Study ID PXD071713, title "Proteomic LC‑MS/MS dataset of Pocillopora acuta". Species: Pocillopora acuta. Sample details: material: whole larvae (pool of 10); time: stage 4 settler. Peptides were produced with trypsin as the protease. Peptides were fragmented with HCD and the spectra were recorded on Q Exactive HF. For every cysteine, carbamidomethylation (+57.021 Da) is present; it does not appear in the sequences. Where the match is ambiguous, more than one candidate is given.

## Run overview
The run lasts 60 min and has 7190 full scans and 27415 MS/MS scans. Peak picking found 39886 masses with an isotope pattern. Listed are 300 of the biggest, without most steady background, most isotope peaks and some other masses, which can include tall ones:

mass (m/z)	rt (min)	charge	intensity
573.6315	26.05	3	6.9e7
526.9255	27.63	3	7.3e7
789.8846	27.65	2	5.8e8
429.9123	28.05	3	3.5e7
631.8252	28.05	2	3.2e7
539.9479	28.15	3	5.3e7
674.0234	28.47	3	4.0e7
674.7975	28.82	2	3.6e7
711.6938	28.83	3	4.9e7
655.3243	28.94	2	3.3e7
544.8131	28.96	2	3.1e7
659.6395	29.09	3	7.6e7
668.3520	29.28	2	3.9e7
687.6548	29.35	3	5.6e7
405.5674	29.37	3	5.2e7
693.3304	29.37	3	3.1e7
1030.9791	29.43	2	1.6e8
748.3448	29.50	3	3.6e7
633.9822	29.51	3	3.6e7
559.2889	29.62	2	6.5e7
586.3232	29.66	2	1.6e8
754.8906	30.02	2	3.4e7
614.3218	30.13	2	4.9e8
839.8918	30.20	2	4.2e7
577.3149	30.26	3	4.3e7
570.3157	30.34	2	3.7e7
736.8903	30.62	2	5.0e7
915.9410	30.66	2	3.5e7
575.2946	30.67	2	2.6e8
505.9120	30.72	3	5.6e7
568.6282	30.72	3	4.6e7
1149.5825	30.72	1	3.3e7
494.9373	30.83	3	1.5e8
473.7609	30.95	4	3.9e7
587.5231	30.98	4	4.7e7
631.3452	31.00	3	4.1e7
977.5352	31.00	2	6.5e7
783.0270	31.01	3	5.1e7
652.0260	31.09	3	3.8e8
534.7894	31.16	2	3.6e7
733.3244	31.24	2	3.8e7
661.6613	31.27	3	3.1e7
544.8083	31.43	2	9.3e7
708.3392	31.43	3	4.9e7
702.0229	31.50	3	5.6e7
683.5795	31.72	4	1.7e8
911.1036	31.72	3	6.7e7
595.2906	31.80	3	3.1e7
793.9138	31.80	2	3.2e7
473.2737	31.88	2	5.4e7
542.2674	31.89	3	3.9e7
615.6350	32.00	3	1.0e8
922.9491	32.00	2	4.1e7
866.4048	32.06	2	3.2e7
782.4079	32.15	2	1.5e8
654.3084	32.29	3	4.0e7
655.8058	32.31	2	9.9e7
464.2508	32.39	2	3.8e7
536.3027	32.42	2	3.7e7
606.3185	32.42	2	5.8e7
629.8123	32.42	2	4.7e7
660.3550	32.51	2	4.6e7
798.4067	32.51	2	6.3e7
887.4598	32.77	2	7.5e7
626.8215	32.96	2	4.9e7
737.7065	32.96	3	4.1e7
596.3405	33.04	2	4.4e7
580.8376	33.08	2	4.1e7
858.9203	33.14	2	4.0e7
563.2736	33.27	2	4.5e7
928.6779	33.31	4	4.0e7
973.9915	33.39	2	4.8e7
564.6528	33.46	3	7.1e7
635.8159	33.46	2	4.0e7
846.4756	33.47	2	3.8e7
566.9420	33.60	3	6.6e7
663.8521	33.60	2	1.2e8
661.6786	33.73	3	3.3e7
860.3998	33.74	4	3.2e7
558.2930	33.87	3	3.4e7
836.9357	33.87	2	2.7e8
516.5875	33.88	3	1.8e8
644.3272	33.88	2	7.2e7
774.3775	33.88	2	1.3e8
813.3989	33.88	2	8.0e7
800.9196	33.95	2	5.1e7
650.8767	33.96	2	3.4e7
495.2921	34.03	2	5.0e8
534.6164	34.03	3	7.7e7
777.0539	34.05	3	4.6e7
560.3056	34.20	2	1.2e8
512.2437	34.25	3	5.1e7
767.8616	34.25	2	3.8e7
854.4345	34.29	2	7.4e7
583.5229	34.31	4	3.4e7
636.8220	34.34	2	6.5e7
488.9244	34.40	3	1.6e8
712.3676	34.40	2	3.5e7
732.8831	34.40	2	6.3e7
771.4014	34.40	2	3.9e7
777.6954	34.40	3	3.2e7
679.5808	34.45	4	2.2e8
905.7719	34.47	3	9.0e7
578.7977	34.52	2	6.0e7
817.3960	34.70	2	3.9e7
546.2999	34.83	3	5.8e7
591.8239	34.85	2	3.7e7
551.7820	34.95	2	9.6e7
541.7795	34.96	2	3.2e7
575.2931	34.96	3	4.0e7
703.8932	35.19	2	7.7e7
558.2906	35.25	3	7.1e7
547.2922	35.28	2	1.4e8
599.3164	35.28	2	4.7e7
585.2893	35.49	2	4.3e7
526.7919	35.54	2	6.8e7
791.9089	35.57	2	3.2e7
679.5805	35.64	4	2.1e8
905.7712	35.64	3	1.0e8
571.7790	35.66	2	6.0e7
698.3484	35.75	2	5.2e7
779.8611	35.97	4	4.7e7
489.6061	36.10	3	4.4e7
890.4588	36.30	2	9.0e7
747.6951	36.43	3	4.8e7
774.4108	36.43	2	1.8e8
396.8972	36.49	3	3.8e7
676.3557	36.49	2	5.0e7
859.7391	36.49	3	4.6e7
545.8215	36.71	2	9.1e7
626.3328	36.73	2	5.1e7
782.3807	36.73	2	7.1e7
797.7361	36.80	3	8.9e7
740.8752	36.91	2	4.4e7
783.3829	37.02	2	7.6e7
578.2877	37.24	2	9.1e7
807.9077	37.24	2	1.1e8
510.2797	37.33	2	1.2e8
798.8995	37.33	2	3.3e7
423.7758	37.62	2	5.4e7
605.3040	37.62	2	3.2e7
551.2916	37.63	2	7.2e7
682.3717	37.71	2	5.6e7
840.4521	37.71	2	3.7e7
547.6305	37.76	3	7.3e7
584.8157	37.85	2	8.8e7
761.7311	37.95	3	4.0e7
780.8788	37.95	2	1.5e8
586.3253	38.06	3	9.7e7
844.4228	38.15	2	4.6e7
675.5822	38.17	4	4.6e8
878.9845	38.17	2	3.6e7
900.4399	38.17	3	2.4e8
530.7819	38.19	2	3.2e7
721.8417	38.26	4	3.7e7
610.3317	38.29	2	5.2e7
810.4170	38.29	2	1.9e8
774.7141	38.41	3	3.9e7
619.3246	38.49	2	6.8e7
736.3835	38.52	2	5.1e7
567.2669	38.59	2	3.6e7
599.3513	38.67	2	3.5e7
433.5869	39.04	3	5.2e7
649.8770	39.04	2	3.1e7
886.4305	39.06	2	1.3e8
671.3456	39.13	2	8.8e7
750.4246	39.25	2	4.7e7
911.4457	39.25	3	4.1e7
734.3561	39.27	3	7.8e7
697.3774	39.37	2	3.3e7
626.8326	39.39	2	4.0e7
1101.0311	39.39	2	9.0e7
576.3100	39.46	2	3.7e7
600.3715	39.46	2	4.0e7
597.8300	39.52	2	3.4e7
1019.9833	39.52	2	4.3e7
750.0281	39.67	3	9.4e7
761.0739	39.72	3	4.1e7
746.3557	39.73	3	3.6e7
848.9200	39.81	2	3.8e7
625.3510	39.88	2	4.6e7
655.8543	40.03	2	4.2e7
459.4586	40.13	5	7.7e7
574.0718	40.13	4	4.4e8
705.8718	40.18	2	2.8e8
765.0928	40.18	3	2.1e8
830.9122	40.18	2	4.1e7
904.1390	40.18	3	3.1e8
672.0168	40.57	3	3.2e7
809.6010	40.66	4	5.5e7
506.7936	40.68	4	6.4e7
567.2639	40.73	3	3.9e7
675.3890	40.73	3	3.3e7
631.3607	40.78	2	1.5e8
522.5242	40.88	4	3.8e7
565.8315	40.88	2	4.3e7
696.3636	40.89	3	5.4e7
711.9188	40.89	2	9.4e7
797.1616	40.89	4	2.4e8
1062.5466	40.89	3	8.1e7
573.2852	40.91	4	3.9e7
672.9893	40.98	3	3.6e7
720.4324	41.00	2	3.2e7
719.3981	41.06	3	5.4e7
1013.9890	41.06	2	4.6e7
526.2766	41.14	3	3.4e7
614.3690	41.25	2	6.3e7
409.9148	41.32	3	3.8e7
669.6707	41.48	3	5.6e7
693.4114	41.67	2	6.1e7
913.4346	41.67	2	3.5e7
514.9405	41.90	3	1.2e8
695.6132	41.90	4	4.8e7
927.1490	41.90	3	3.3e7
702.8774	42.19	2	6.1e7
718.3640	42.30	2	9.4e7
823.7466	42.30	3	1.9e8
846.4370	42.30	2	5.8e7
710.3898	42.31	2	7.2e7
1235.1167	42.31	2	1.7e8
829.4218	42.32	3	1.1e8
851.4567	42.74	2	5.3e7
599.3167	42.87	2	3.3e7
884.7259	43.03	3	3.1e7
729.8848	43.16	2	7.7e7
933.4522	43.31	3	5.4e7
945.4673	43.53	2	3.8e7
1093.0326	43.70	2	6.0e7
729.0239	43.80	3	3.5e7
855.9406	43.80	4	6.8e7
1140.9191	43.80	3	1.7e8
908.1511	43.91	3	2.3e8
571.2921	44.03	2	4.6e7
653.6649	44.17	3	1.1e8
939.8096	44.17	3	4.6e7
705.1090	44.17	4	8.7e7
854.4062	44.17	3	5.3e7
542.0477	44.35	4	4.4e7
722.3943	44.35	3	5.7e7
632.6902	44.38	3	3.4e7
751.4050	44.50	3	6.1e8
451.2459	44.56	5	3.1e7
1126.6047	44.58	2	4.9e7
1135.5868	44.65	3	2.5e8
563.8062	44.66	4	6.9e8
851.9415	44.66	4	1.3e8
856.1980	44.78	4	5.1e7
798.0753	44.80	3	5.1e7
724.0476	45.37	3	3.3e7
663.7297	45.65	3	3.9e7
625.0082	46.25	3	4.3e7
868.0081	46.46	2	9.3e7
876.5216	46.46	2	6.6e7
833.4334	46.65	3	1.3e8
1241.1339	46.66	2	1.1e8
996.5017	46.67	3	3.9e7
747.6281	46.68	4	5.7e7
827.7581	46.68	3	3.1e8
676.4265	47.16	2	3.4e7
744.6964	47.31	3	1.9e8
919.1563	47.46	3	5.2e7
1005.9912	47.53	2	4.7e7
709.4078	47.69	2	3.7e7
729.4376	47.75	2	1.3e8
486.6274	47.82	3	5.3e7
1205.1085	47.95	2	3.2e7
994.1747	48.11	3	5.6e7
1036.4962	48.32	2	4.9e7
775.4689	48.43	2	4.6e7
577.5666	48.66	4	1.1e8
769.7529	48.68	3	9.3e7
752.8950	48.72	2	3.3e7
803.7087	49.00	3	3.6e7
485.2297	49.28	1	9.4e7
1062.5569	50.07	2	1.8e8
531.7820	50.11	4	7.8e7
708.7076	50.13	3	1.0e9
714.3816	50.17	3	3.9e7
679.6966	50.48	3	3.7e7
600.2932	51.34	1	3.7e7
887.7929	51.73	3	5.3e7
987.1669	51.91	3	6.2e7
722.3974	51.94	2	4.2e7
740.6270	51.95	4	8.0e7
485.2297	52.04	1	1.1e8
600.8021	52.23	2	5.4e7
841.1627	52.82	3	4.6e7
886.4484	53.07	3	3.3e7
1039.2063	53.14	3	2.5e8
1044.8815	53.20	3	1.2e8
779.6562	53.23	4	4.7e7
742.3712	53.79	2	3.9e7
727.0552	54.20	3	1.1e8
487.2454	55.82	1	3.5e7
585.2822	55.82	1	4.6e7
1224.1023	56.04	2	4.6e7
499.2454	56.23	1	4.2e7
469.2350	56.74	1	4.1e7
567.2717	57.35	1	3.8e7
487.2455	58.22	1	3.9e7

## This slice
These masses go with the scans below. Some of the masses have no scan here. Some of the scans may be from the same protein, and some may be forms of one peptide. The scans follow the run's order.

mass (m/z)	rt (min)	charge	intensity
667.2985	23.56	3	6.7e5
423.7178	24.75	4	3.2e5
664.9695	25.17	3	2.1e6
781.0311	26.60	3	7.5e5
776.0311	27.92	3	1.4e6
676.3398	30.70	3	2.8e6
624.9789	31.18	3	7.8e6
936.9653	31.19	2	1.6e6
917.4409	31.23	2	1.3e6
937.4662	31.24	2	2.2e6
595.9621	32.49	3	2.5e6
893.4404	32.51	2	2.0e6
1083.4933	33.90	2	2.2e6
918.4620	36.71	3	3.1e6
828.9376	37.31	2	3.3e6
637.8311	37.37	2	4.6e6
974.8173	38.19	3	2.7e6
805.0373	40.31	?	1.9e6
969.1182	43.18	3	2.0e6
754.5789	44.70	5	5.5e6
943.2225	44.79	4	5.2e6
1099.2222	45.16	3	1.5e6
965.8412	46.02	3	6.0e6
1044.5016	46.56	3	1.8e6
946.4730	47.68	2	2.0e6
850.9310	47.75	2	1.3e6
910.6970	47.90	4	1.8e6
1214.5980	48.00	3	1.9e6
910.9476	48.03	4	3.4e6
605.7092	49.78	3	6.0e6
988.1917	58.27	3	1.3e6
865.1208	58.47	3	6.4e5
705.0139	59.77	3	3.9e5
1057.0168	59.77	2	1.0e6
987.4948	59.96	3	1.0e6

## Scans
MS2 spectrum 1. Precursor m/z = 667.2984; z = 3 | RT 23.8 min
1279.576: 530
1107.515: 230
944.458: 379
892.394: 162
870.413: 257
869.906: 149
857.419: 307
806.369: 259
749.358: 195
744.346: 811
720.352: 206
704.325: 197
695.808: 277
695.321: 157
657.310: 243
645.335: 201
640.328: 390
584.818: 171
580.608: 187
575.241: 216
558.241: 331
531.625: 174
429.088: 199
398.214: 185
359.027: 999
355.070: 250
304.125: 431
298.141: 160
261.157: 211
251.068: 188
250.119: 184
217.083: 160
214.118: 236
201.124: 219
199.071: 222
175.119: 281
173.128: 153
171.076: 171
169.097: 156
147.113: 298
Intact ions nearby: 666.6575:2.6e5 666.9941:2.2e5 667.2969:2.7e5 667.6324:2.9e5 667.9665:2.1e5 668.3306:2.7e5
Top hit: ESVNYQGDYSLSVCHGGK
Confidence: 99%
Identified fragments: y1 147.11; y3 261.16; y4 398.21; y5 558.24; y6 657.31; y7 744.35; y8 857.42; y9 944.46; y10 1107.52; y12 1279.58; y13++ 704.33; y16++ 892.39; b2 217.08; y13-H2O++ 695.32; y13-NH3++ 695.81; b2-H2O 199.07; b3-H2O 298.14; b5-H2O 575.24; int. SL-CO 173.13; int. SL 201.12; int. VN 214.12

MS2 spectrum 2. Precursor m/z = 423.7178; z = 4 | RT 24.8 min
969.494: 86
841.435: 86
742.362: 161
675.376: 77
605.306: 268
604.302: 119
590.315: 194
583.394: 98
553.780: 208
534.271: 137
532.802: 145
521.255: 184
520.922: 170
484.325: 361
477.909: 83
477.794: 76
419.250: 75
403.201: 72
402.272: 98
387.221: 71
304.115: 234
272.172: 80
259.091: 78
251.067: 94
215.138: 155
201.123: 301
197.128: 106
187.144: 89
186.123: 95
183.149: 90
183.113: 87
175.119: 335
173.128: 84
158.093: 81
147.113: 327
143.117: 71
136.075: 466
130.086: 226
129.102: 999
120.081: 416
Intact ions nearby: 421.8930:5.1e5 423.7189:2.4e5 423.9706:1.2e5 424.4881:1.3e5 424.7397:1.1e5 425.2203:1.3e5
Top hit: IEELTHQVHADMLR
Confidence: 99%
Identified fragments: y1 175.12; y4 534.27; y5 605.31; y6 742.36; y7 841.44; y8 969.49; y9++ 553.78; y10++ 604.30; y10+++ 403.20; y1-NH3 158.09; a2 215.14

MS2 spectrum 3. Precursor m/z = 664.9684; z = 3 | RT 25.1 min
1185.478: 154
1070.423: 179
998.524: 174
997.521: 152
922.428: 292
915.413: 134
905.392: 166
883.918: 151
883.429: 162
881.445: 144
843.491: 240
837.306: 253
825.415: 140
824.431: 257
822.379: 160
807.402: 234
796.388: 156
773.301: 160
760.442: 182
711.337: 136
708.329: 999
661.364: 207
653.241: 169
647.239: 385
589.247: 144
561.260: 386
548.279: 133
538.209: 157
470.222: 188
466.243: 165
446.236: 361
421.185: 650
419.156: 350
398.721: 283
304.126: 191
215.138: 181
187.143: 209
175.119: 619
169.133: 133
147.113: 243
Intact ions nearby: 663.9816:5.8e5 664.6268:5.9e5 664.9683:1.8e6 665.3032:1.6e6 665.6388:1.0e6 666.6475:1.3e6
Top hit: TIHNPSGDTM[Oxidation]DVFDAAER via the M+1 peak
Confidence: 98%
Identified fragments: y1 175.12; y4 446.24; y5 561.26; y6 708.33; y7 807.40; y8 922.43; b2 215.14; b4 466.24; b8 822.38; b11 1185.48; y8-NH3 905.39; a2 187.14

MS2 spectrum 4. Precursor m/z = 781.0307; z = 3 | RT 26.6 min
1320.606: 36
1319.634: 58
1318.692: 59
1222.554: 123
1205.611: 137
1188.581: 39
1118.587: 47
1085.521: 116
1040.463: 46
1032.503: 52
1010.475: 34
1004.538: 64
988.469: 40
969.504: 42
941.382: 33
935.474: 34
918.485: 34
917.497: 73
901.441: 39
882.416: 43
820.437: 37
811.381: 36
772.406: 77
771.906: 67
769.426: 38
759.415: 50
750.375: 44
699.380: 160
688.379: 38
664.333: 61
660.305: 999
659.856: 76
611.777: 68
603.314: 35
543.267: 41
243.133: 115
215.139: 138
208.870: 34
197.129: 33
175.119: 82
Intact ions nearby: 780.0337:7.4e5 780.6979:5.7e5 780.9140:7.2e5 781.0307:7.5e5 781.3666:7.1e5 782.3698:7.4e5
Top hit: M[Oxidation]DQVHQWVNTPSSDPAGLGER via the M+1 peak
Confidence: 75%
Alternatives: MDQVHQW[Oxidation]VNTPSSDPAGLGER via the M+1 peak [10%]; something else [15%]
The doubt is over which residue is modified.
Identified fragments (best match): y1 175.12; y7 699.38; y9 901.44; y10 988.47; y11 1085.52; y11++ 543.27; b8 1040.46

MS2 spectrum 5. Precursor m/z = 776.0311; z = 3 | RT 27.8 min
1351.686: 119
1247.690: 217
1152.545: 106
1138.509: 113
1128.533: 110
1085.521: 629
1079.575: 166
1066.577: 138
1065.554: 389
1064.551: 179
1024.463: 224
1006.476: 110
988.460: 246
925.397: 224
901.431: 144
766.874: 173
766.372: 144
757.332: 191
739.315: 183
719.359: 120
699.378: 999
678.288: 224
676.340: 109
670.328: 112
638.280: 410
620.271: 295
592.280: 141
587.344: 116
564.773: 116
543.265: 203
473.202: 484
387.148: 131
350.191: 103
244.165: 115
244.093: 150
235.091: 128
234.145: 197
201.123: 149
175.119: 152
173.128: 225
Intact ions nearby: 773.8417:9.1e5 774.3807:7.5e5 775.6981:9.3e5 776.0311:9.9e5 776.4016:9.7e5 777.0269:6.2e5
Top hit: MDQVHQWVNTPSSDPAGLGER via the M+2 peak
Confidence: 90%
Identified fragments: y1 175.12; y7 699.38; y7++ 350.19; y9 901.43; y10 988.46; y11 1085.52; y11++ 543.27; b6 739.32; b7 925.40; b8 1024.46; b9 1138.51; b10++ 620.27; int. DQ 244.09; int. PSSD 387.15

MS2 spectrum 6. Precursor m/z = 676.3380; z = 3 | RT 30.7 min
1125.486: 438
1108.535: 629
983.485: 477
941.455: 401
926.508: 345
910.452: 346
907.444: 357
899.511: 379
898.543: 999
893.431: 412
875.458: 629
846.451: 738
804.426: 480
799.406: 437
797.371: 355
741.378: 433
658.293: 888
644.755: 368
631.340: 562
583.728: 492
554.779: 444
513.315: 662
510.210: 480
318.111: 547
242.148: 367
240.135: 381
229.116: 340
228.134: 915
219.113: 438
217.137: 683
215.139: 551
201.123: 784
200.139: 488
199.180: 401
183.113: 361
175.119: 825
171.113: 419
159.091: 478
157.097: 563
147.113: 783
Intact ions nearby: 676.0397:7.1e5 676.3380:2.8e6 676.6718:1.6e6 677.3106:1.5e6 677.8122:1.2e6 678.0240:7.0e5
Top hit: VNDTSLEDVAHEDAVATLK
Confidence: 60%
Alternatives: something else [40%]
Identified fragments: y1 147.11; y8 846.45; y15++ 799.41; y17++ 907.44

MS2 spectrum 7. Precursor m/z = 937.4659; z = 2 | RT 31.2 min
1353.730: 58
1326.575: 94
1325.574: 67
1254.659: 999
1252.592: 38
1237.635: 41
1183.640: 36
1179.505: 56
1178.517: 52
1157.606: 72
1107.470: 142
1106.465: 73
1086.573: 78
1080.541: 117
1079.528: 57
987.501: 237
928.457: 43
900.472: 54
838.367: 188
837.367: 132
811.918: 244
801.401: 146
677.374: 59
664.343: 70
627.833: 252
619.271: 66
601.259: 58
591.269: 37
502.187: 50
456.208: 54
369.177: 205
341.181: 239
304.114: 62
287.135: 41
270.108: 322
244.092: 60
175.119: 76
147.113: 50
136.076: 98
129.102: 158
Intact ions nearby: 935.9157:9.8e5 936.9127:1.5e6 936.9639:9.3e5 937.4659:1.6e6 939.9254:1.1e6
Top hit: YSPGDVPAVSVHFENVR via the M+1 peak
Confidence: 99%
Identified fragments: y1 175.12; y5 664.34; y6 801.40; y7 900.47; y8 987.50; y9 1086.57; y10 1157.61; y11 1254.66; y11++ 627.83; y12 1353.73; y12++ 677.37; y15++ 811.92; b6 619.27; y11-NH3 1237.64; b6-H2O 601.26; p-NH3++ 928.46; int. EN 244.09; int. PGD 270.11; int. PGDV 369.18; imm Y 136.08

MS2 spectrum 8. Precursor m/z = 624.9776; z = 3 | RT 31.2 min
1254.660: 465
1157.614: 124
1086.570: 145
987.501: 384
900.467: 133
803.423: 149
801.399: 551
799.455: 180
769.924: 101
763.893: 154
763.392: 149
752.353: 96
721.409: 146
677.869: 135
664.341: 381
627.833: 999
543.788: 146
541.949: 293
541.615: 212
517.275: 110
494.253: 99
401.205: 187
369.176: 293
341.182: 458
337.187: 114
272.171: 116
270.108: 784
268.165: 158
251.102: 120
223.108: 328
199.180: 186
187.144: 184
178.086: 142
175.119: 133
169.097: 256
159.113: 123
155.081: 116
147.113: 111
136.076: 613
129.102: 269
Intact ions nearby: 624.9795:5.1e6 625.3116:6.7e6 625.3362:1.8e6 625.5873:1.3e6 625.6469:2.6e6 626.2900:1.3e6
Top hit: YSPGDVPAVSVHFENVR
Confidence: 99%
Identified fragments: y1 175.12; y4 517.28; y5 664.34; y6 801.40; y6++ 401.21; y7 900.47; y8 987.50; y8++ 494.25; y9 1086.57; y9++ 543.79; y10 1157.61; y11 1254.66; y11++ 627.83; y14++ 763.39; y15+++ 541.62; b2 251.10; a2 223.11; int. PG 155.08; int. PA 169.10; int. VPA 268.17; int. PGD 270.11; int. PGDV 369.18; imm Y 136.08; y15+++ iso1 541.95; y14++ iso1 763.89

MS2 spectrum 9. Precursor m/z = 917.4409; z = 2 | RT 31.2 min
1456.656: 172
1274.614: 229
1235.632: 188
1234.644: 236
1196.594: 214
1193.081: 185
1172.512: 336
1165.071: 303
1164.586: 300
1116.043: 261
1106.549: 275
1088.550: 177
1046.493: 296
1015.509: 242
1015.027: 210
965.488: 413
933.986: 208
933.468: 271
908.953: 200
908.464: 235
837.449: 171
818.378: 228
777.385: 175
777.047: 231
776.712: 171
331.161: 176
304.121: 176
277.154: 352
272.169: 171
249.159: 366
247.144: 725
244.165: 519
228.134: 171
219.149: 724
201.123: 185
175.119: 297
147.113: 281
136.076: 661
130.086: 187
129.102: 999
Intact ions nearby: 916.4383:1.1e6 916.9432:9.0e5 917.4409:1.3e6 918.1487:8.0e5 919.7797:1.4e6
Top hit: SKDVEN[Deamidated]ILDWENNQK via the M+1 peak
Confidence: 65%
Alternatives: something else [35%]
Identified fragments: y1 147.11; y6 818.38; y8 1046.49; y10 1274.61; b3 331.16; b9 1015.51; y1-H2O 129.10; y1-NH3 130.09

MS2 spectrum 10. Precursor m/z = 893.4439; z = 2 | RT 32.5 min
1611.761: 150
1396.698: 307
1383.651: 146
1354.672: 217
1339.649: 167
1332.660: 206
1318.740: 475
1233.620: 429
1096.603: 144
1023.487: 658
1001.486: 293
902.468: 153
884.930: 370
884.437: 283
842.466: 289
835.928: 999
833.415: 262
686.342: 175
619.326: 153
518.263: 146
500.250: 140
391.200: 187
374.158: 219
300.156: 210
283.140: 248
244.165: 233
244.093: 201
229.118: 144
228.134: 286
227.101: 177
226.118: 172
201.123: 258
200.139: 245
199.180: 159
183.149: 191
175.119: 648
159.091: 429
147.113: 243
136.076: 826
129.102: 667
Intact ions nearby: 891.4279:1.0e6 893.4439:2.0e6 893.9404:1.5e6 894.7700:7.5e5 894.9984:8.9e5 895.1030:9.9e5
Top hit: DIWPTRDELQEVER
Confidence: 45%
Alternatives: DLWPTRDELQEVER [45%]
The sequence fits with Ile and with Leu.
Identified fragments (best match): y1 175.12; y7 902.47; y11++ 686.34; y13++ 835.93; b2 229.12; b7 884.44; b11 1383.65; b13 1611.76; y11-NH3 1354.67; a2 201.12; p-NH3++ 884.93; imm W 159.09

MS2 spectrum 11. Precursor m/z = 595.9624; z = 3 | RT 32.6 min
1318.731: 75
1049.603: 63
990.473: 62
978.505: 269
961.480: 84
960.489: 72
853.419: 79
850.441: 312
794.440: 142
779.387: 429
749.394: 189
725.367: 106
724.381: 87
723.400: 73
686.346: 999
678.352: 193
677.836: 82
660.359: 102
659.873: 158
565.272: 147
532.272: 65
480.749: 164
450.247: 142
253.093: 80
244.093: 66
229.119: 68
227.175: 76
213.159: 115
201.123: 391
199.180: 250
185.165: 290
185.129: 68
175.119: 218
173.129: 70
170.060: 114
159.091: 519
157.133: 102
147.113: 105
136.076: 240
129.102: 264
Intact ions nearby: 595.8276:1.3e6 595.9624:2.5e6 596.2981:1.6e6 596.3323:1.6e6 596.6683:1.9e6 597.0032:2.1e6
Top hit: DIWPTRDELQEVER
Confidence: 45%
Alternatives: DLWPTRDELQEVER [45%]
The sequence fits with Ile and with Leu.
Identified fragments (best match): y1 175.12; y4 532.27; y11++ 686.35; y12++ 779.39; b2 229.12; y11-NH3++ 677.84; a2 201.12; imm W 159.09

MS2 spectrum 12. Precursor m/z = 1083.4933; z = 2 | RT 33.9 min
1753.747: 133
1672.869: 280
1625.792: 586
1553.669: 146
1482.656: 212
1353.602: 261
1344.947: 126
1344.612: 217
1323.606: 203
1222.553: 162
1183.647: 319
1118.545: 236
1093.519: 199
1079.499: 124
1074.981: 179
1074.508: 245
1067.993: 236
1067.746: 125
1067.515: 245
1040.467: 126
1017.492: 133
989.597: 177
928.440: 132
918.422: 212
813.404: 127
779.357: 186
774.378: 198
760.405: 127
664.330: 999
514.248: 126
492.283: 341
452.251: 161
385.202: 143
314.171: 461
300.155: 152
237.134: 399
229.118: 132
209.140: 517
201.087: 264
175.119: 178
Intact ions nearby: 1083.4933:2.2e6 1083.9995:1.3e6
Top hit: VVDVAEAEMENSLDPDYAAK
Confidence: 99%
Identified fragments: y4 452.25; y6 664.33; y7 779.36; y10 1093.52; y11 1222.55; y12 1353.60; y13 1482.66; y14 1553.67; y16 1753.75; b3 314.17; b8 813.40; p-H2O++ 1074.51; p-NH3++ 1074.98; int. VAE 300.16

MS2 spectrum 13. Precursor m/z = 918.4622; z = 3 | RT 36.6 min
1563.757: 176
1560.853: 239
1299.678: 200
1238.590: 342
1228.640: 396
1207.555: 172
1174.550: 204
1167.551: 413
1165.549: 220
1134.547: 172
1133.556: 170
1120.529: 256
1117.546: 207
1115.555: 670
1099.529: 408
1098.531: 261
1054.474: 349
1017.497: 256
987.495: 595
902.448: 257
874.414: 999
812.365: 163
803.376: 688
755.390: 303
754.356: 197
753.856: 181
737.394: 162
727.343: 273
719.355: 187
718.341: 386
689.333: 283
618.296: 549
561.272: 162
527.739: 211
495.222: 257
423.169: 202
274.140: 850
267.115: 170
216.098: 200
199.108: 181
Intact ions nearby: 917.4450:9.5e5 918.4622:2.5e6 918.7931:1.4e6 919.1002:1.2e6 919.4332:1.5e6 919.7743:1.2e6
Top hit: AGAFEHQANQIANTAIQLANAGGNTNR via the M+1 peak
Confidence: 99%
Identified fragments: y5 561.27; y6 618.30; y7 689.33; y8 803.38; y9 874.41; y10 987.50; y11 1115.56; y12 1228.64; y13 1299.68; b8 812.37; b10 1054.47; b10++ 527.74; b11 1167.55; b12 1238.59; b14++ 727.34; y11-NH3 1098.53; b14-H2O++ 718.34; b15-H2O++ 753.86; b15-NH3++ 754.36; int. NT 216.10; y11-NH3 iso1 1099.53

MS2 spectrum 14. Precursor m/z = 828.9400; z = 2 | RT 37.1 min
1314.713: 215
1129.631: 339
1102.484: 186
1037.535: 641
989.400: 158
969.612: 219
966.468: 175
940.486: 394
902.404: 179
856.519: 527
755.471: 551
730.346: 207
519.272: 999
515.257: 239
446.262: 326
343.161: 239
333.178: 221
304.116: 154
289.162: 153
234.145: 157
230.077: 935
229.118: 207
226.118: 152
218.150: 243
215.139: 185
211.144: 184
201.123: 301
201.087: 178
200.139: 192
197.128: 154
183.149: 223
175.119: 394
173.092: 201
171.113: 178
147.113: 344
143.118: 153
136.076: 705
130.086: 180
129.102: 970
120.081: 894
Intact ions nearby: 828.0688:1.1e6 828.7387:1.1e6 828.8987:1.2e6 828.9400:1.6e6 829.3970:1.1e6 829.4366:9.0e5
Top hit: DNLGQCITPLVIDAK
Confidence: 90%
Identified fragments: y1 147.11; y2 218.15; y3 333.18; y4 446.26; y7 755.47; y8 856.52; y9 969.61; y10 1129.63; y12 1314.71; b2 230.08; b3 343.16; b8 902.40; y1-H2O 129.10; y1-NH3 130.09; y2-H2O 200.14; y2-NH3 201.12

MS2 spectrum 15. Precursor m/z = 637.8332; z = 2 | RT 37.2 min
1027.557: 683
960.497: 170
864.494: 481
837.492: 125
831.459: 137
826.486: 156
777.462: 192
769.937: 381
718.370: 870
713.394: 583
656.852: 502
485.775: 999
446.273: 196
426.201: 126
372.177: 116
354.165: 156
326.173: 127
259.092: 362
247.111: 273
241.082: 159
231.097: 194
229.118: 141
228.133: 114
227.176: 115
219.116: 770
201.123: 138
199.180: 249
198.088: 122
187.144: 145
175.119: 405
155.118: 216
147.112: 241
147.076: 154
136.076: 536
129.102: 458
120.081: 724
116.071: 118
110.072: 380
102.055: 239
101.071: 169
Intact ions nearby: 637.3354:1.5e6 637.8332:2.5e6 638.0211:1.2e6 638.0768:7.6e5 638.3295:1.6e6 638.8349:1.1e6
Top hit: QSVEIPFMPAR
Confidence: 90%
Identified fragments: y1 175.12; y6 718.37; y7 831.46; y8 960.50; b2-H2O 198.09; b4-H2O 426.20; a1 101.07; imm E 102.06; imm F 120.08

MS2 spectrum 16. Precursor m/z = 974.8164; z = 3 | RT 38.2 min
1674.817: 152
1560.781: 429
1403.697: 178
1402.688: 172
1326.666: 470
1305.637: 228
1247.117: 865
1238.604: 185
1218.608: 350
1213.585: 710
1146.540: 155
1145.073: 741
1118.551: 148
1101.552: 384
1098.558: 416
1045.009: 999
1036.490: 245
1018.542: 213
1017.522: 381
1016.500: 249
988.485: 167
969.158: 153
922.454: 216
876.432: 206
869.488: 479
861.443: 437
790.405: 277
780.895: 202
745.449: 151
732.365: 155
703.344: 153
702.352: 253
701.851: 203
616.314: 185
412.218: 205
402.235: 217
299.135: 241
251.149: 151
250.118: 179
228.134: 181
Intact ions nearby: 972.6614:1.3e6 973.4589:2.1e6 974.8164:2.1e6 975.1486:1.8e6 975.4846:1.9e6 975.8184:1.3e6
Top hit: GTTGLGFSIGGGKDNPHIDNDFGIYITR
Confidence: 90%
Identified fragments: y7 869.49; y9 1098.56; y10 1213.59; y11 1326.67; y12++ 732.37; y13 1560.78; y13++ 780.90; y14 1674.82; y18++ 1016.50; y19++ 1045.01; y20++ 1101.55; y21++ 1145.07; y22++ 1218.61; y23++ 1247.12; y19-NH3++ 1036.49; y23-NH3++ 1238.60; b4-H2O 299.14; b5-H2O 412.22; b7-H2O 616.31; b8-H2O 703.34; int. GLG 228.13; int. HI 251.15

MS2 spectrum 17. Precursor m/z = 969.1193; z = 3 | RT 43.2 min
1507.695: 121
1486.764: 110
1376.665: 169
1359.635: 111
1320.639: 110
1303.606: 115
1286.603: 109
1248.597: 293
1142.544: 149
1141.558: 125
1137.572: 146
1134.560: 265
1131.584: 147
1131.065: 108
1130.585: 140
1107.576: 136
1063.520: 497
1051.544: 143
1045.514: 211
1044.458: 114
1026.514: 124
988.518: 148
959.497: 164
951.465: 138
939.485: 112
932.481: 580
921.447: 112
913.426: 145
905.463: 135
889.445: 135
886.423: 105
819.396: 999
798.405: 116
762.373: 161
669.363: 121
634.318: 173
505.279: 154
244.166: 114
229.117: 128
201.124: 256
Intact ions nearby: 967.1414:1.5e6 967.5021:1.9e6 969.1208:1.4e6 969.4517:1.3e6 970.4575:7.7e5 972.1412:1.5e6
Top hit: EVAQQLEDLNQEMQNAMLGQESSGVR via the M+1 peak
Confidence: 80%
Alternatives: EVAQQLEDLN[Deamidated]QEMQNAMLGQESSGVR [10%]
The 1 Da shift has two readings: isotope or deamidation.
Identified fragments (best match): y5 505.28; y6 634.32; y7 762.37; y8 819.40; y9 932.48; y10 1063.52; y11 1134.56; y12 1248.60; y13 1376.67; y14 1507.70; b2 229.12; b6 669.36; b7 798.41; b8 913.43; b9 1026.51; y10-H2O 1045.51; y13-NH3 1359.64; a2 201.12

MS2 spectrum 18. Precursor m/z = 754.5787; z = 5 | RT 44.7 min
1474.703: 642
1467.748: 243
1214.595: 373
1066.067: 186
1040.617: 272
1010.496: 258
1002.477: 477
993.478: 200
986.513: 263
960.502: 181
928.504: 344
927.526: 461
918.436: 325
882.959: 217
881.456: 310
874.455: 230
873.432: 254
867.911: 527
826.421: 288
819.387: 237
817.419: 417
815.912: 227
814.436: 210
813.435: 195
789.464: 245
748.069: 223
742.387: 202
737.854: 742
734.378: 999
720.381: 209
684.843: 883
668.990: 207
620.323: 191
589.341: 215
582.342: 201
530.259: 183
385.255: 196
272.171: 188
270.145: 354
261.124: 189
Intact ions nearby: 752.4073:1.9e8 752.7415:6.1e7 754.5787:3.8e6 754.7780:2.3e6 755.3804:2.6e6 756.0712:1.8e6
Top hit: KDDEILVFHAAEVPSLPATPYPYGFEFTDGWKK via the M+1 peak
Confidence: 90%
Identified fragments: y6 734.38; y7 881.46; y8 1010.50; y10 1214.60; y12 1474.70; y12++ 737.85; y13++ 819.39; y14++ 867.91; y15++ 918.44; y17++ 1002.48; b7 813.44; b8 960.50; b11++ 620.32; b12++ 684.84; b13 1467.75; b15++ 826.42; b16++ 882.96; b20++ 1066.07; y8-NH3 993.48; b15-H2O++ 817.42; b16-NH3++ 874.46; int. PY 261.12; int. PAT 270.15; int. PATPY 530.26; b7 iso1 814.44

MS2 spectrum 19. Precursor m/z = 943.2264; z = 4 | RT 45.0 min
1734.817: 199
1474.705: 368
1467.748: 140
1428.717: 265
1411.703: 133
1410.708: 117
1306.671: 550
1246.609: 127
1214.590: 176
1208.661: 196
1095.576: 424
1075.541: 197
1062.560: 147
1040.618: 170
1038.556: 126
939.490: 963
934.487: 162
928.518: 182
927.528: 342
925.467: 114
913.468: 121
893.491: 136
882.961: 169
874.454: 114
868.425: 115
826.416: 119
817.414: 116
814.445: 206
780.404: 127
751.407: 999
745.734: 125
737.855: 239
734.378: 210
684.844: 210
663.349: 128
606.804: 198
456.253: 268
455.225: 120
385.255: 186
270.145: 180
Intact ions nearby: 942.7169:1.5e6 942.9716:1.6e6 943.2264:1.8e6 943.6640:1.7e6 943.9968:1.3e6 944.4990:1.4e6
Top hit: KDDEILVFHAAEVPSLPATPYPYGFEFTDGWKK via the M+2 peak
Confidence: 90%
Identified fragments: y6 734.38; y10 1214.59; y12 1474.71; y12++ 737.86; y14 1734.82; b12++ 684.84; b13 1467.75; b15++ 826.42; b16++ 882.96; b15-H2O++ 817.41; b16-NH3++ 874.45; int. PAT 270.15

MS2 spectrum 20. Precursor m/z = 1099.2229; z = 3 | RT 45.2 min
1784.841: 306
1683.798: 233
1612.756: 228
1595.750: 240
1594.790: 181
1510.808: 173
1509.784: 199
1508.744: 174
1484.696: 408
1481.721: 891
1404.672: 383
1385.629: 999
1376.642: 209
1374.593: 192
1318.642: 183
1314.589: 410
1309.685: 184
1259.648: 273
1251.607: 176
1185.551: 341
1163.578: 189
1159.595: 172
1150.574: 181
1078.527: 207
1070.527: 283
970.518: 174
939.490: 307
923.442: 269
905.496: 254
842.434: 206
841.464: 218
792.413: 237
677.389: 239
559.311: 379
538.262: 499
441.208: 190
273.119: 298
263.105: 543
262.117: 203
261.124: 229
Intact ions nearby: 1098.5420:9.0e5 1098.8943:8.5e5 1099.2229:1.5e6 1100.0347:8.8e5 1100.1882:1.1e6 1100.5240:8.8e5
Top hit: KLEELNDKLQNAITAQVAEDFMDTTTNLK via the M+2 peak
Confidence: 90%
Identified fragments: y6 677.39; y7 792.41; y8 923.44; y9 1070.53; y10 1185.55; y11 1314.59; y12 1385.63; y13 1484.70; y14 1612.76; y15 1683.80; y16 1784.84; b7 842.43; b8 970.52; b15++ 841.46; b16++ 905.50; y5-NH3 559.31; y14-NH3 1595.75; b27-H2O++ 1508.74; int. DF 263.11

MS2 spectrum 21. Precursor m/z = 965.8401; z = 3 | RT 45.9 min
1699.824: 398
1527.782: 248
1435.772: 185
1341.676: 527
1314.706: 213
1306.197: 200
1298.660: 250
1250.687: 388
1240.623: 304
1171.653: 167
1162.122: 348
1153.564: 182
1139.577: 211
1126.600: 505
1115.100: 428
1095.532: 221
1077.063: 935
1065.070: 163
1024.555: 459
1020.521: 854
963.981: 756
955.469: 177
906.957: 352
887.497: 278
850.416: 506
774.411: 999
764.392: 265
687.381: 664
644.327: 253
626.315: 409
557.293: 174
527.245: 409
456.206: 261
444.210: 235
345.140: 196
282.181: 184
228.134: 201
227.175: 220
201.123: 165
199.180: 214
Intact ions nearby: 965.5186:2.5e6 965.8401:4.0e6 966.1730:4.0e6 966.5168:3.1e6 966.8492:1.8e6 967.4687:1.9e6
Top hit: VSISDAAVLLNLGDSVTTDHISPAGSISR
Confidence: 99%
Identified fragments: y7 687.38; y8 774.41; y9 887.50; y10 1024.56; y11 1139.58; y12 1240.62; y13 1341.68; y15 1527.78; y15++ 764.39; y17 1699.82; y17++ 850.42; y18++ 906.96; y19++ 963.98; y20++ 1020.52; y21++ 1077.06; y22++ 1126.60; y23++ 1162.12; y26++ 1298.66; b7 644.33; y19-NH3++ 955.47; b3-H2O 282.18; b7-H2O 626.32; int. LL-CO 199.18; int. SI 201.12; int. LL 227.18; int. LN 228.13; int. SDAA 345.14

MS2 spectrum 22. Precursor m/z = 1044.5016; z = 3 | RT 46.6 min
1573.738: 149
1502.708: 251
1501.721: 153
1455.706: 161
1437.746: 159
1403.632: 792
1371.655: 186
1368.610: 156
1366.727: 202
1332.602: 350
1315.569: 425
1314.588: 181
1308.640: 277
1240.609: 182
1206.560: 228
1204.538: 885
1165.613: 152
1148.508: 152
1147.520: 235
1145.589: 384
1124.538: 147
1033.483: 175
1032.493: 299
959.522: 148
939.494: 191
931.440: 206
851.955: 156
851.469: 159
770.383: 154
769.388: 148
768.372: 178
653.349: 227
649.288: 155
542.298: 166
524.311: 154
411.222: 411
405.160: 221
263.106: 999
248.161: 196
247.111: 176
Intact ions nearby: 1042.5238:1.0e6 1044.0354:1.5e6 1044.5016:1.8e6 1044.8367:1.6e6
Top hit: ALKLEQEFGEYFTAVAQGDTYDEIYTK via the M+2 peak
Confidence: 99%
Identified fragments: y2 248.16; y3 411.22; y4 524.31; y5 653.35; y6 768.37; y7 931.44; y8 1032.49; y9 1147.52; y10 1204.54; y11 1332.60; y12 1403.63; y13 1502.71; y14 1573.74; b8 959.52; b10 1145.59; b11 1308.64; b12 1455.71; y11-H2O 1314.59; y11-NH3 1315.57; b13-NH3++ 770.38

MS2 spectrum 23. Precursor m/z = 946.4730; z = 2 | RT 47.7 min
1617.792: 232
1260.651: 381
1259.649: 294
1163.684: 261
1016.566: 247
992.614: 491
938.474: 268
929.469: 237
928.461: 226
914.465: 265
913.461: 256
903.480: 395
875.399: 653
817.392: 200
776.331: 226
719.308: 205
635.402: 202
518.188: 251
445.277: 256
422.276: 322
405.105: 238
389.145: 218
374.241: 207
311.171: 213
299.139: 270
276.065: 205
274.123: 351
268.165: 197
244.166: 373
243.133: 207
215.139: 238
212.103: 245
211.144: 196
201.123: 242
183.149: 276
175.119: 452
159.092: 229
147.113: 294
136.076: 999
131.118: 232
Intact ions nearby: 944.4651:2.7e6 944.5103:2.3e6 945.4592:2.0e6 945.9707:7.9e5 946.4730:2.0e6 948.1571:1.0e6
Top hit: LCDELDQLTDELANLK via the M+2 peak
Confidence: 85%
Alternatives: LCDELDQ[Deamidated]LTDELANLK via the M+1 peak [5%]
The 1 Da shift has two readings: isotope or deamidation.
Identified fragments (best match): y1 147.11; y3 374.24; y4 445.28; y8 903.48; y9 1016.57; y11 1259.65; b2 274.12; b3 389.15; b4 518.19; int. CDE 405.11; y11 iso1 1260.65

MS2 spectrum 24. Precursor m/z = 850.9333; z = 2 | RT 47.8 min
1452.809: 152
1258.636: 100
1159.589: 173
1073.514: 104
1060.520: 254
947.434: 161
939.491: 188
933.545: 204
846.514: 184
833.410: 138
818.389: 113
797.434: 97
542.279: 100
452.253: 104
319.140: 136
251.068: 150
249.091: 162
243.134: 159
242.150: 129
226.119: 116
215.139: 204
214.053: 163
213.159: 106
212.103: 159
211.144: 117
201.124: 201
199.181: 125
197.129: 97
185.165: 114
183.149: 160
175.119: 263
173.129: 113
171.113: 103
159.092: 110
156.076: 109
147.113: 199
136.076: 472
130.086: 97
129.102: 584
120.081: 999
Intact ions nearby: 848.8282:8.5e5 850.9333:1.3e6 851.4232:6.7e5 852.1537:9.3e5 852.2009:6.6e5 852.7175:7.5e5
Top hit: ELADLVIEAVEEEGGK
Confidence: 90%
Identified fragments: y1 147.11; y8 818.39; y9 947.43; y10 1060.52; y11 1159.59; b2 243.13; b5 542.28; y1-H2O 129.10; y1-NH3 130.09; a2 215.14

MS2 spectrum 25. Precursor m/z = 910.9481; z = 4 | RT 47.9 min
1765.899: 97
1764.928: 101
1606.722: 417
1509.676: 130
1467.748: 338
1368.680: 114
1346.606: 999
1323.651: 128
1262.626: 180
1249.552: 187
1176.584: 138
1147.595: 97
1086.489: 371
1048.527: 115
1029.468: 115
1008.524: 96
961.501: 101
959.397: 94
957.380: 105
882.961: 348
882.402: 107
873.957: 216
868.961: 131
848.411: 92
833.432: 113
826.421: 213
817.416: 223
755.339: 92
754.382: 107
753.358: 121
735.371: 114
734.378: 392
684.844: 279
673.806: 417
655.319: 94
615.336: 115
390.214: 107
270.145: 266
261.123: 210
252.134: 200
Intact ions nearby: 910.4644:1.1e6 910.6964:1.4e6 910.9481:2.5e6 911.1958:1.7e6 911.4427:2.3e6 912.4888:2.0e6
Top hit: KDDEILVFHAAEVPSLPATPYPYGFEFTDGWK via the M+1 peak
Confidence: 90%
Identified fragments: y3 390.21; y6 753.36; y7 882.40; y8 1029.47; y9 1086.49; y10 1249.55; y11 1346.61; y11++ 673.81; y12 1509.68; y12++ 755.34; y13 1606.72; b12 1368.68; b12++ 684.84; b13 1467.75; b13++ 734.38; b15++ 826.42; b16 1764.93; b16++ 882.96; b21++ 1147.60; b15-H2O++ 817.42; b16-H2O++ 873.96; b19-H2O++ 1008.52; int. PAT-H2O 252.13; int. PY 261.12; int. PAT 270.15

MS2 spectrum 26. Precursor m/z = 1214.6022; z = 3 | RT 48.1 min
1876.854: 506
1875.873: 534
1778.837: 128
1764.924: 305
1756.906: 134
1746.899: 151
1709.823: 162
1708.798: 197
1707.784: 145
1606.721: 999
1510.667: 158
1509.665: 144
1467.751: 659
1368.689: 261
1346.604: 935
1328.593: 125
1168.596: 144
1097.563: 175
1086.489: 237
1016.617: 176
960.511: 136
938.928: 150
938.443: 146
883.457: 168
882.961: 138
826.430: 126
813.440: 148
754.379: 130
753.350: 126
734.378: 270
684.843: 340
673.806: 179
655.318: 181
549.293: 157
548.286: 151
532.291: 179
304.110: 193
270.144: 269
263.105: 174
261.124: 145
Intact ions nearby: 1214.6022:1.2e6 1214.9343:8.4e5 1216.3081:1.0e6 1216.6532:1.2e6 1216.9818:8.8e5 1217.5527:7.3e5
Top hit: KDDEILVFHAAEVPSLPATPYPYGFEFTDGWK via the M+2 peak
Confidence: 90%
Identified fragments: y6 753.35; y9 1086.49; y11 1346.60; y11++ 673.81; y12 1509.67; y13 1606.72; y14 1707.78; y15 1778.84; y16 1875.87; y16++ 938.44; b7 813.44; b8 960.51; b9 1097.56; b9++ 549.29; b10 1168.60; b12 1368.69; b12++ 684.84; b13 1467.75; b13++ 734.38; b15++ 826.43; b16 1764.92; b16++ 882.96; y11-H2O 1328.59; b16-H2O 1746.90; int. PY 261.12; int. PAT 270.14; b16++ iso1 883.46; y12 iso1 1510.67; y14 iso1 1708.80

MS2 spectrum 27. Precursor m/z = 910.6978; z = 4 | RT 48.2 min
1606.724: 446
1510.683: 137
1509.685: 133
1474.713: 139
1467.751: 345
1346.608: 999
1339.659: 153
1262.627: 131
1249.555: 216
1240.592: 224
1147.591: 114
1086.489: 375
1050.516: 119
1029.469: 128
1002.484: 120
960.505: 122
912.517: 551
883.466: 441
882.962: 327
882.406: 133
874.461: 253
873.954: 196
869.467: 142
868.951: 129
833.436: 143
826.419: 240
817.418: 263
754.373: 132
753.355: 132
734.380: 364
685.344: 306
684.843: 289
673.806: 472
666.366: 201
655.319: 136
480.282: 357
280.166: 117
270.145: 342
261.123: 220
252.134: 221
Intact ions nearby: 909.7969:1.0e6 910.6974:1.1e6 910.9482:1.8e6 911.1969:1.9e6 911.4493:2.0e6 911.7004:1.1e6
Top hit: KDDEILVFHAAEVPSLPATPYPYGFEFTDGWK
Confidence: 90%
Identified fragments: y6 753.36; y7 882.41; y8 1029.47; y9 1086.49; y10 1249.56; y11 1346.61; y11++ 673.81; y12 1509.69; y13 1606.72; b8 960.51; b12++ 684.84; b13 1467.75; b13++ 734.38; b15++ 826.42; b16++ 882.96; b21++ 1147.59; b15-H2O++ 817.42; b16-H2O++ 873.95; b16-NH3++ 874.46; int. PAT-H2O 252.13; int. PY 261.12; int. PAT 270.15; b12++ iso1 685.34; b16++ iso1 883.47; y12 iso1 1510.68

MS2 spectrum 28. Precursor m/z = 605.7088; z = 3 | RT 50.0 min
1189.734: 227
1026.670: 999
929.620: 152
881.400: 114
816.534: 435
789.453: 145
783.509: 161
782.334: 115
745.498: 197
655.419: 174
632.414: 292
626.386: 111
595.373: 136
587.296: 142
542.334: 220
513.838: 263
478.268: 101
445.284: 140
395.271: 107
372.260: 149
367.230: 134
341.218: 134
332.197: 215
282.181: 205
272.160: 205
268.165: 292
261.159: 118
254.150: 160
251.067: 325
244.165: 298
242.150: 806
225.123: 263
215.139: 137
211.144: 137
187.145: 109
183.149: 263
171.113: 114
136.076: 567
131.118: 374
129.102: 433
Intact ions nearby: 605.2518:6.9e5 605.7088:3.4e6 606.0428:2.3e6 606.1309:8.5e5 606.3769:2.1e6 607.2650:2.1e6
Top hit: LQVATLYPIAIFLKPK
Confidence: 99%
Identified fragments: y2 244.17; y3 372.26; y5 632.41; y6 745.50; y7 816.53; y8 929.62; y9 1026.67; y9++ 513.84; y10 1189.73; y10++ 595.37; b2 242.15; b3 341.22; b6 626.39; b7 789.45; y1-H2O 129.10; b2-NH3 225.12; int. VA 171.11; int. PI-CO 183.15; int. TL-CO 187.15; int. PI 211.14; int. TL 215.14; int. VAT-H2O 254.15; int. IF 261.16; int. VAT 272.16; int. PIA 282.18; int. AIF 332.20; int. IAIF 445.28; int. PIAIF 542.33; int. PIAIFL 655.42; imm Y 136.08

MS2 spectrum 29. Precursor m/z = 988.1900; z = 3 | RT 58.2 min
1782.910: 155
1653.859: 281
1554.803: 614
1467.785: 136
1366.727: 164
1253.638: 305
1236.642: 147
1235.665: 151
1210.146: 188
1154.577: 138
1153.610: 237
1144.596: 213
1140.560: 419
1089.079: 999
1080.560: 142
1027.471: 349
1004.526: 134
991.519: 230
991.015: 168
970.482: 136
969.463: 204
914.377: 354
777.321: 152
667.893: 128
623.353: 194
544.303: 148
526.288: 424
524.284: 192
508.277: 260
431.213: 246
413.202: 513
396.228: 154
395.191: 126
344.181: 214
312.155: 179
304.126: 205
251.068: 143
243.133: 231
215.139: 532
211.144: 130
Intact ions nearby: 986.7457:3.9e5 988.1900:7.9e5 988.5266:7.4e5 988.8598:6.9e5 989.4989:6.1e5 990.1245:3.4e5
Top hit: TIESILEPVAQQVSTLIILHEEAEDGK
Confidence: 99%
Identified fragments: y7 777.32; y8 914.38; y9 1027.47; y10 1140.56; y11 1253.64; y12 1366.73; y13 1467.79; y14 1554.80; y15 1653.86; y18++ 991.02; y20++ 1089.08; y21++ 1153.61; y22++ 1210.15; b2 215.14; b3 344.18; b4 431.21; b5 544.30; y20-NH3++ 1080.56; y21-H2O++ 1144.60; b4-H2O 413.20; b5-H2O 526.29; int. IE 243.13; int. PVAQQ 524.28; int. PVAQQV 623.35; y18++ iso1 991.52

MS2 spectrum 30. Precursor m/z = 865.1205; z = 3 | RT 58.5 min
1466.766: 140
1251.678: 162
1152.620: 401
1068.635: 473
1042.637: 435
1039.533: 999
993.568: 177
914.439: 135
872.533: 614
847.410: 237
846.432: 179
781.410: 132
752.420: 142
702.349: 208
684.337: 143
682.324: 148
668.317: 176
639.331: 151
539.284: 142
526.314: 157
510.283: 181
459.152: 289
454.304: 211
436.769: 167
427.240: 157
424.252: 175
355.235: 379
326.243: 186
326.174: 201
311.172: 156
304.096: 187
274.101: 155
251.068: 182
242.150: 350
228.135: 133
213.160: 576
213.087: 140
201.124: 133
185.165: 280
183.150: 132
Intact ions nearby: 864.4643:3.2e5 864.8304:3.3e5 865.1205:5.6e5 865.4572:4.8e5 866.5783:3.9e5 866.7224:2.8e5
Top hit: QM[Oxidation]EALLPDIVNTVLPFLGDTHPR via the M+1 peak
Confidence: 90%
Identified fragments: y4 510.28; y6 682.32; y9 1039.53; y10 1152.62; y11 1251.68; y13 1466.77; b6 702.35; b8 914.44; b4-NH3 459.15; b6-H2O 684.34; int. LPD 326.17; int. PDIVN 539.28

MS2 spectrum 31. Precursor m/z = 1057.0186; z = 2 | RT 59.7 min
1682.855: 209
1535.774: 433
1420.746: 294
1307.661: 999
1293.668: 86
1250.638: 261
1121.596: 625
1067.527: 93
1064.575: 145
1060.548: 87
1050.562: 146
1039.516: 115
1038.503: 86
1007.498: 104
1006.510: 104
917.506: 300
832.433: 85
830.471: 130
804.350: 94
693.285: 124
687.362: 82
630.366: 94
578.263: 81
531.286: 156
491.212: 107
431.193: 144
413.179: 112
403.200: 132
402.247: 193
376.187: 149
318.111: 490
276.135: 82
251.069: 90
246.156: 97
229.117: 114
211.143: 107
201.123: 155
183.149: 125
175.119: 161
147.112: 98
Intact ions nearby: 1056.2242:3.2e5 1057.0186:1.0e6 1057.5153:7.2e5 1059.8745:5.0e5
Top hit: AMDLFDLGEGFSSLVEGVAR
Confidence: 99%
Identified fragments: y1 175.12; y2 246.16; y4 402.25; y5 531.29; y6 630.37; y8 830.47; y9 917.51; y10 1064.58; y11 1121.60; y12 1250.64; y13 1307.66; y14 1420.75; y15 1535.77; y16 1682.86; b3 318.11; b4 431.19; b5 578.26; b6 693.29; b4-H2O 413.18; a4 403.20; int. SL 201.12; int. DL 229.12; int. DLF 376.19; int. DLFD 491.21

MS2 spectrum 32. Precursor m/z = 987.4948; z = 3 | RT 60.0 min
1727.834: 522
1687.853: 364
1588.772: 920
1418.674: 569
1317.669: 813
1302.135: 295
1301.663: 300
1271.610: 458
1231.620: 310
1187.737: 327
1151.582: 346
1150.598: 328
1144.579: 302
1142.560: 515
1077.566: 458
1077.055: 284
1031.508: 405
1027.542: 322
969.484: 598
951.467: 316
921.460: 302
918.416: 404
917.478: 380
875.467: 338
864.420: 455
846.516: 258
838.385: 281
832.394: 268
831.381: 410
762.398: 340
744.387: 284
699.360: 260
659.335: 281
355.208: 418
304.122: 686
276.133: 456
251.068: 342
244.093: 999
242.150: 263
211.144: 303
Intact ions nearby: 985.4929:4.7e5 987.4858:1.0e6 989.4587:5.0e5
Top hit: DGALPFFEQLLPDFHSLLSPEGSAQDK via the M+2 peak
Confidence: 80%
Alternatives: DGALPFFEQ[Deamidated]LLPDFHSLLSPEGSAQDK via the M+1 peak [5%]
The 1 Da shift has two readings: isotope or deamidation.
Identified fragments (best match): y8 831.38; y9 918.42; y10 1031.51; y11 1144.58; y23++ 1301.66; b3 244.09; b11 1231.62; b15 1727.83; b15++ 864.42; int. GAL 242.15

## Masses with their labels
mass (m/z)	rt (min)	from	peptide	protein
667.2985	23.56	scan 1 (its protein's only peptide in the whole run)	ESVNYQGDYSLSVCHGGK	Tyrosine-protein kinase (A0A3M6UWW8) (rests on one peptide)
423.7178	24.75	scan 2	IEELTHQVHADMLR	Vinculin (A0A3M6UC49)
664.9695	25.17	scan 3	TIHNPSGDTM[Oxidation]DVFDAAER via the M+1 peak	Cytoplasmic aconitate hydratase (A0AAU9XCZ7)
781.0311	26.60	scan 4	M[Oxidation]DQVHQWVNTPSSDPAGLGER via the M+1 peak (site uncertain)	Vinculin (A0A3M6UC49)
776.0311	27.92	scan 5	MDQVHQWVNTPSSDPAGLGER via the M+2 peak	Vinculin (A0A3M6UC49)
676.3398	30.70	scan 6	VNDTSLEDVAHEDAVATLK (uncertain)	Disks large homolog 1 (A0A3M6TL78), if the peptide is right
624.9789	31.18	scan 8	YSPGDVPAVSVHFENVR	Vinculin (A0A3M6UC49)
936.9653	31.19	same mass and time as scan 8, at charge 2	YSPGDVPAVSVHFENVR	Vinculin (A0A3M6UC49)
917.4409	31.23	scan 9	SKDVEN[Deamidated]ILDWENNQK via the M+1 peak (uncertain)	Cytoplasmic aconitate hydratase (A0AAU9XCZ7), if the peptide is right
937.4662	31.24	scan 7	YSPGDVPAVSVHFENVR via the M+1 peak	Vinculin (A0A3M6UC49)
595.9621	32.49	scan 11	DIWPTRDELQEVER (I or L uncertain)	Cytoplasmic aconitate hydratase (A0AAU9XCZ7)
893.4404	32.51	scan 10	DIWPTRDELQEVER (I or L uncertain)	Cytoplasmic aconitate hydratase (A0AAU9XCZ7)
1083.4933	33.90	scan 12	VVDVAEAEMENSLDPDYAAK	Vinculin (A0A3M6UC49)
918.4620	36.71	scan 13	AGAFEHQANQIANTAIQLANAGGNTNR via the M+1 peak	Vinculin (A0A3M6UC49)
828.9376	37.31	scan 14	DNLGQCITPLVIDAK	Vinculin (A0A3M6UC49)
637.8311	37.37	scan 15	QSVEIPFMPAR	Cytoplasmic aconitate hydratase (A0AAU9XCZ7)
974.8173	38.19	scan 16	GTTGLGFSIGGGKDNPHIDNDFGIYITR	Disks large homolog 1 (A0A3M6TL78)
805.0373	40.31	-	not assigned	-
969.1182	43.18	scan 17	EVAQQLEDLNQEMQNAMLGQESSGVR via the M+1 peak (uncertain)	Vinculin (A0A3M6UC49)
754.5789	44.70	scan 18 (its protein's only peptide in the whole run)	KDDEILVFHAAEVPSLPATPYPYGFEFTDGWKK via the M+1 peak	UspA domain-containing protein (A0A3M6UP74) (rests on one peptide)
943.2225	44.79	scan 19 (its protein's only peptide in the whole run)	KDDEILVFHAAEVPSLPATPYPYGFEFTDGWKK via the M+2 peak	UspA domain-containing protein (A0A3M6UP74) (rests on one peptide)
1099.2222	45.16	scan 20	KLEELNDKLQNAITAQVAEDFMDTTTNLK via the M+2 peak	Vinculin (A0A3M6UC49)
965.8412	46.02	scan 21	VSISDAAVLLNLGDSVTTDHISPAGSISR	Cytoplasmic aconitate hydratase (A0AAU9XCZ7)
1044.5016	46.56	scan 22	ALKLEQEFGEYFTAVAQGDTYDEIYTK via the M+2 peak	Disks large homolog 1 (A0A3M6TL78)
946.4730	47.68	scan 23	LCDELDQLTDELANLK via the M+2 peak	Vinculin (A0A3M6UC49)
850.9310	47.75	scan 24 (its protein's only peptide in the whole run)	ELADLVIEAVEEEGGK	dihydroxy-acid dehydratase (A0AAU9XJ68) (rests on one peptide)
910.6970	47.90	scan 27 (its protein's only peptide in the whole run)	KDDEILVFHAAEVPSLPATPYPYGFEFTDGWK	UspA domain-containing protein (A0A3M6UP74) (rests on one peptide)
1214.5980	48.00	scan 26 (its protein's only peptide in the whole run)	KDDEILVFHAAEVPSLPATPYPYGFEFTDGWK via the M+2 peak	UspA domain-containing protein (A0A3M6UP74) (rests on one peptide)
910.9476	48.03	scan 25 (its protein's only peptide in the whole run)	KDDEILVFHAAEVPSLPATPYPYGFEFTDGWK via the M+1 peak	UspA domain-containing protein (A0A3M6UP74) (rests on one peptide)
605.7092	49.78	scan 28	LQVATLYPIAIFLKPK	Disks large homolog 1 (A0A3M6TL78)
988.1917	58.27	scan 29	TIESILEPVAQQVSTLIILHEEAEDGK	Vinculin (A0A3M6UC49)
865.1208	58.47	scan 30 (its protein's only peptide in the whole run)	QM[Oxidation]EALLPDIVNTVLPFLGDTHPR via the M+1 peak	TOG domain-containing protein (A0A3M6TL61) (rests on one peptide)
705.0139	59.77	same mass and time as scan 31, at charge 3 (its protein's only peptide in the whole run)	AMDLFDLGEGFSSLVEGVAR	AB hydrolase-1 domain-containing protein (A0A3M6TBH1) (rests on one peptide)
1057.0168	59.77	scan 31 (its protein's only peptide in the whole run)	AMDLFDLGEGFSSLVEGVAR	AB hydrolase-1 domain-containing protein (A0A3M6TBH1) (rests on one peptide)
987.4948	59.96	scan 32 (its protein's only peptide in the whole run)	DGALPFFEQLLPDFHSLLSPEGSAQDK via the M+2 peak (uncertain)	TOG domain-containing protein (A0A3M6TL61) (rests on one peptide)

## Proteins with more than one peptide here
- Scans 2, 4, 5, 7, 8, 12, 13, 14, 17, 20, 23 and 29: 10 peptides of Vinculin (pdam_00004077, A0A3M6UC49, Pocillopora damicornis). These scans cover residues 8-34, 178-191, 353-378, 388-408, 435-450, 470-498, 521-547, 580-596, 660-679 and 685-699 of its 931 residues.
- Scans 3, 10, 11, 15 and 21: 4 peptides of Cytoplasmic aconitate hydratase (PMEA_00021134, A0AAU9XCZ7, Pocillopora meandrina). These scans cover residues 44-54, 560-573, 632-660 and 713-730 of its 832 residues. Scan 9 may belong here too.
- Scans 16, 22 and 28: 3 peptides of Disks large homolog 1 (pdam_00001336, A0A3M6TL78, Pocillopora damicornis). These scans cover residues 160-187, 796-811 and 835-861 of its 882 residues. Scan 6 may belong here too.
- Scans 18, 19, 25, 26 and 27: 2 peptides of UspA domain-containing protein (pdam_00022202, A0A3M6UP74, Pocillopora damicornis). These scans cover residues 37-69 of its 169 residues.
- Scans 30 and 32: 2 peptides of TOG domain-containing protein (pdam_00001280, A0A3M6TL61, Pocillopora damicornis). These scans cover residues 366-388 and 863-889 of its 1106 residues.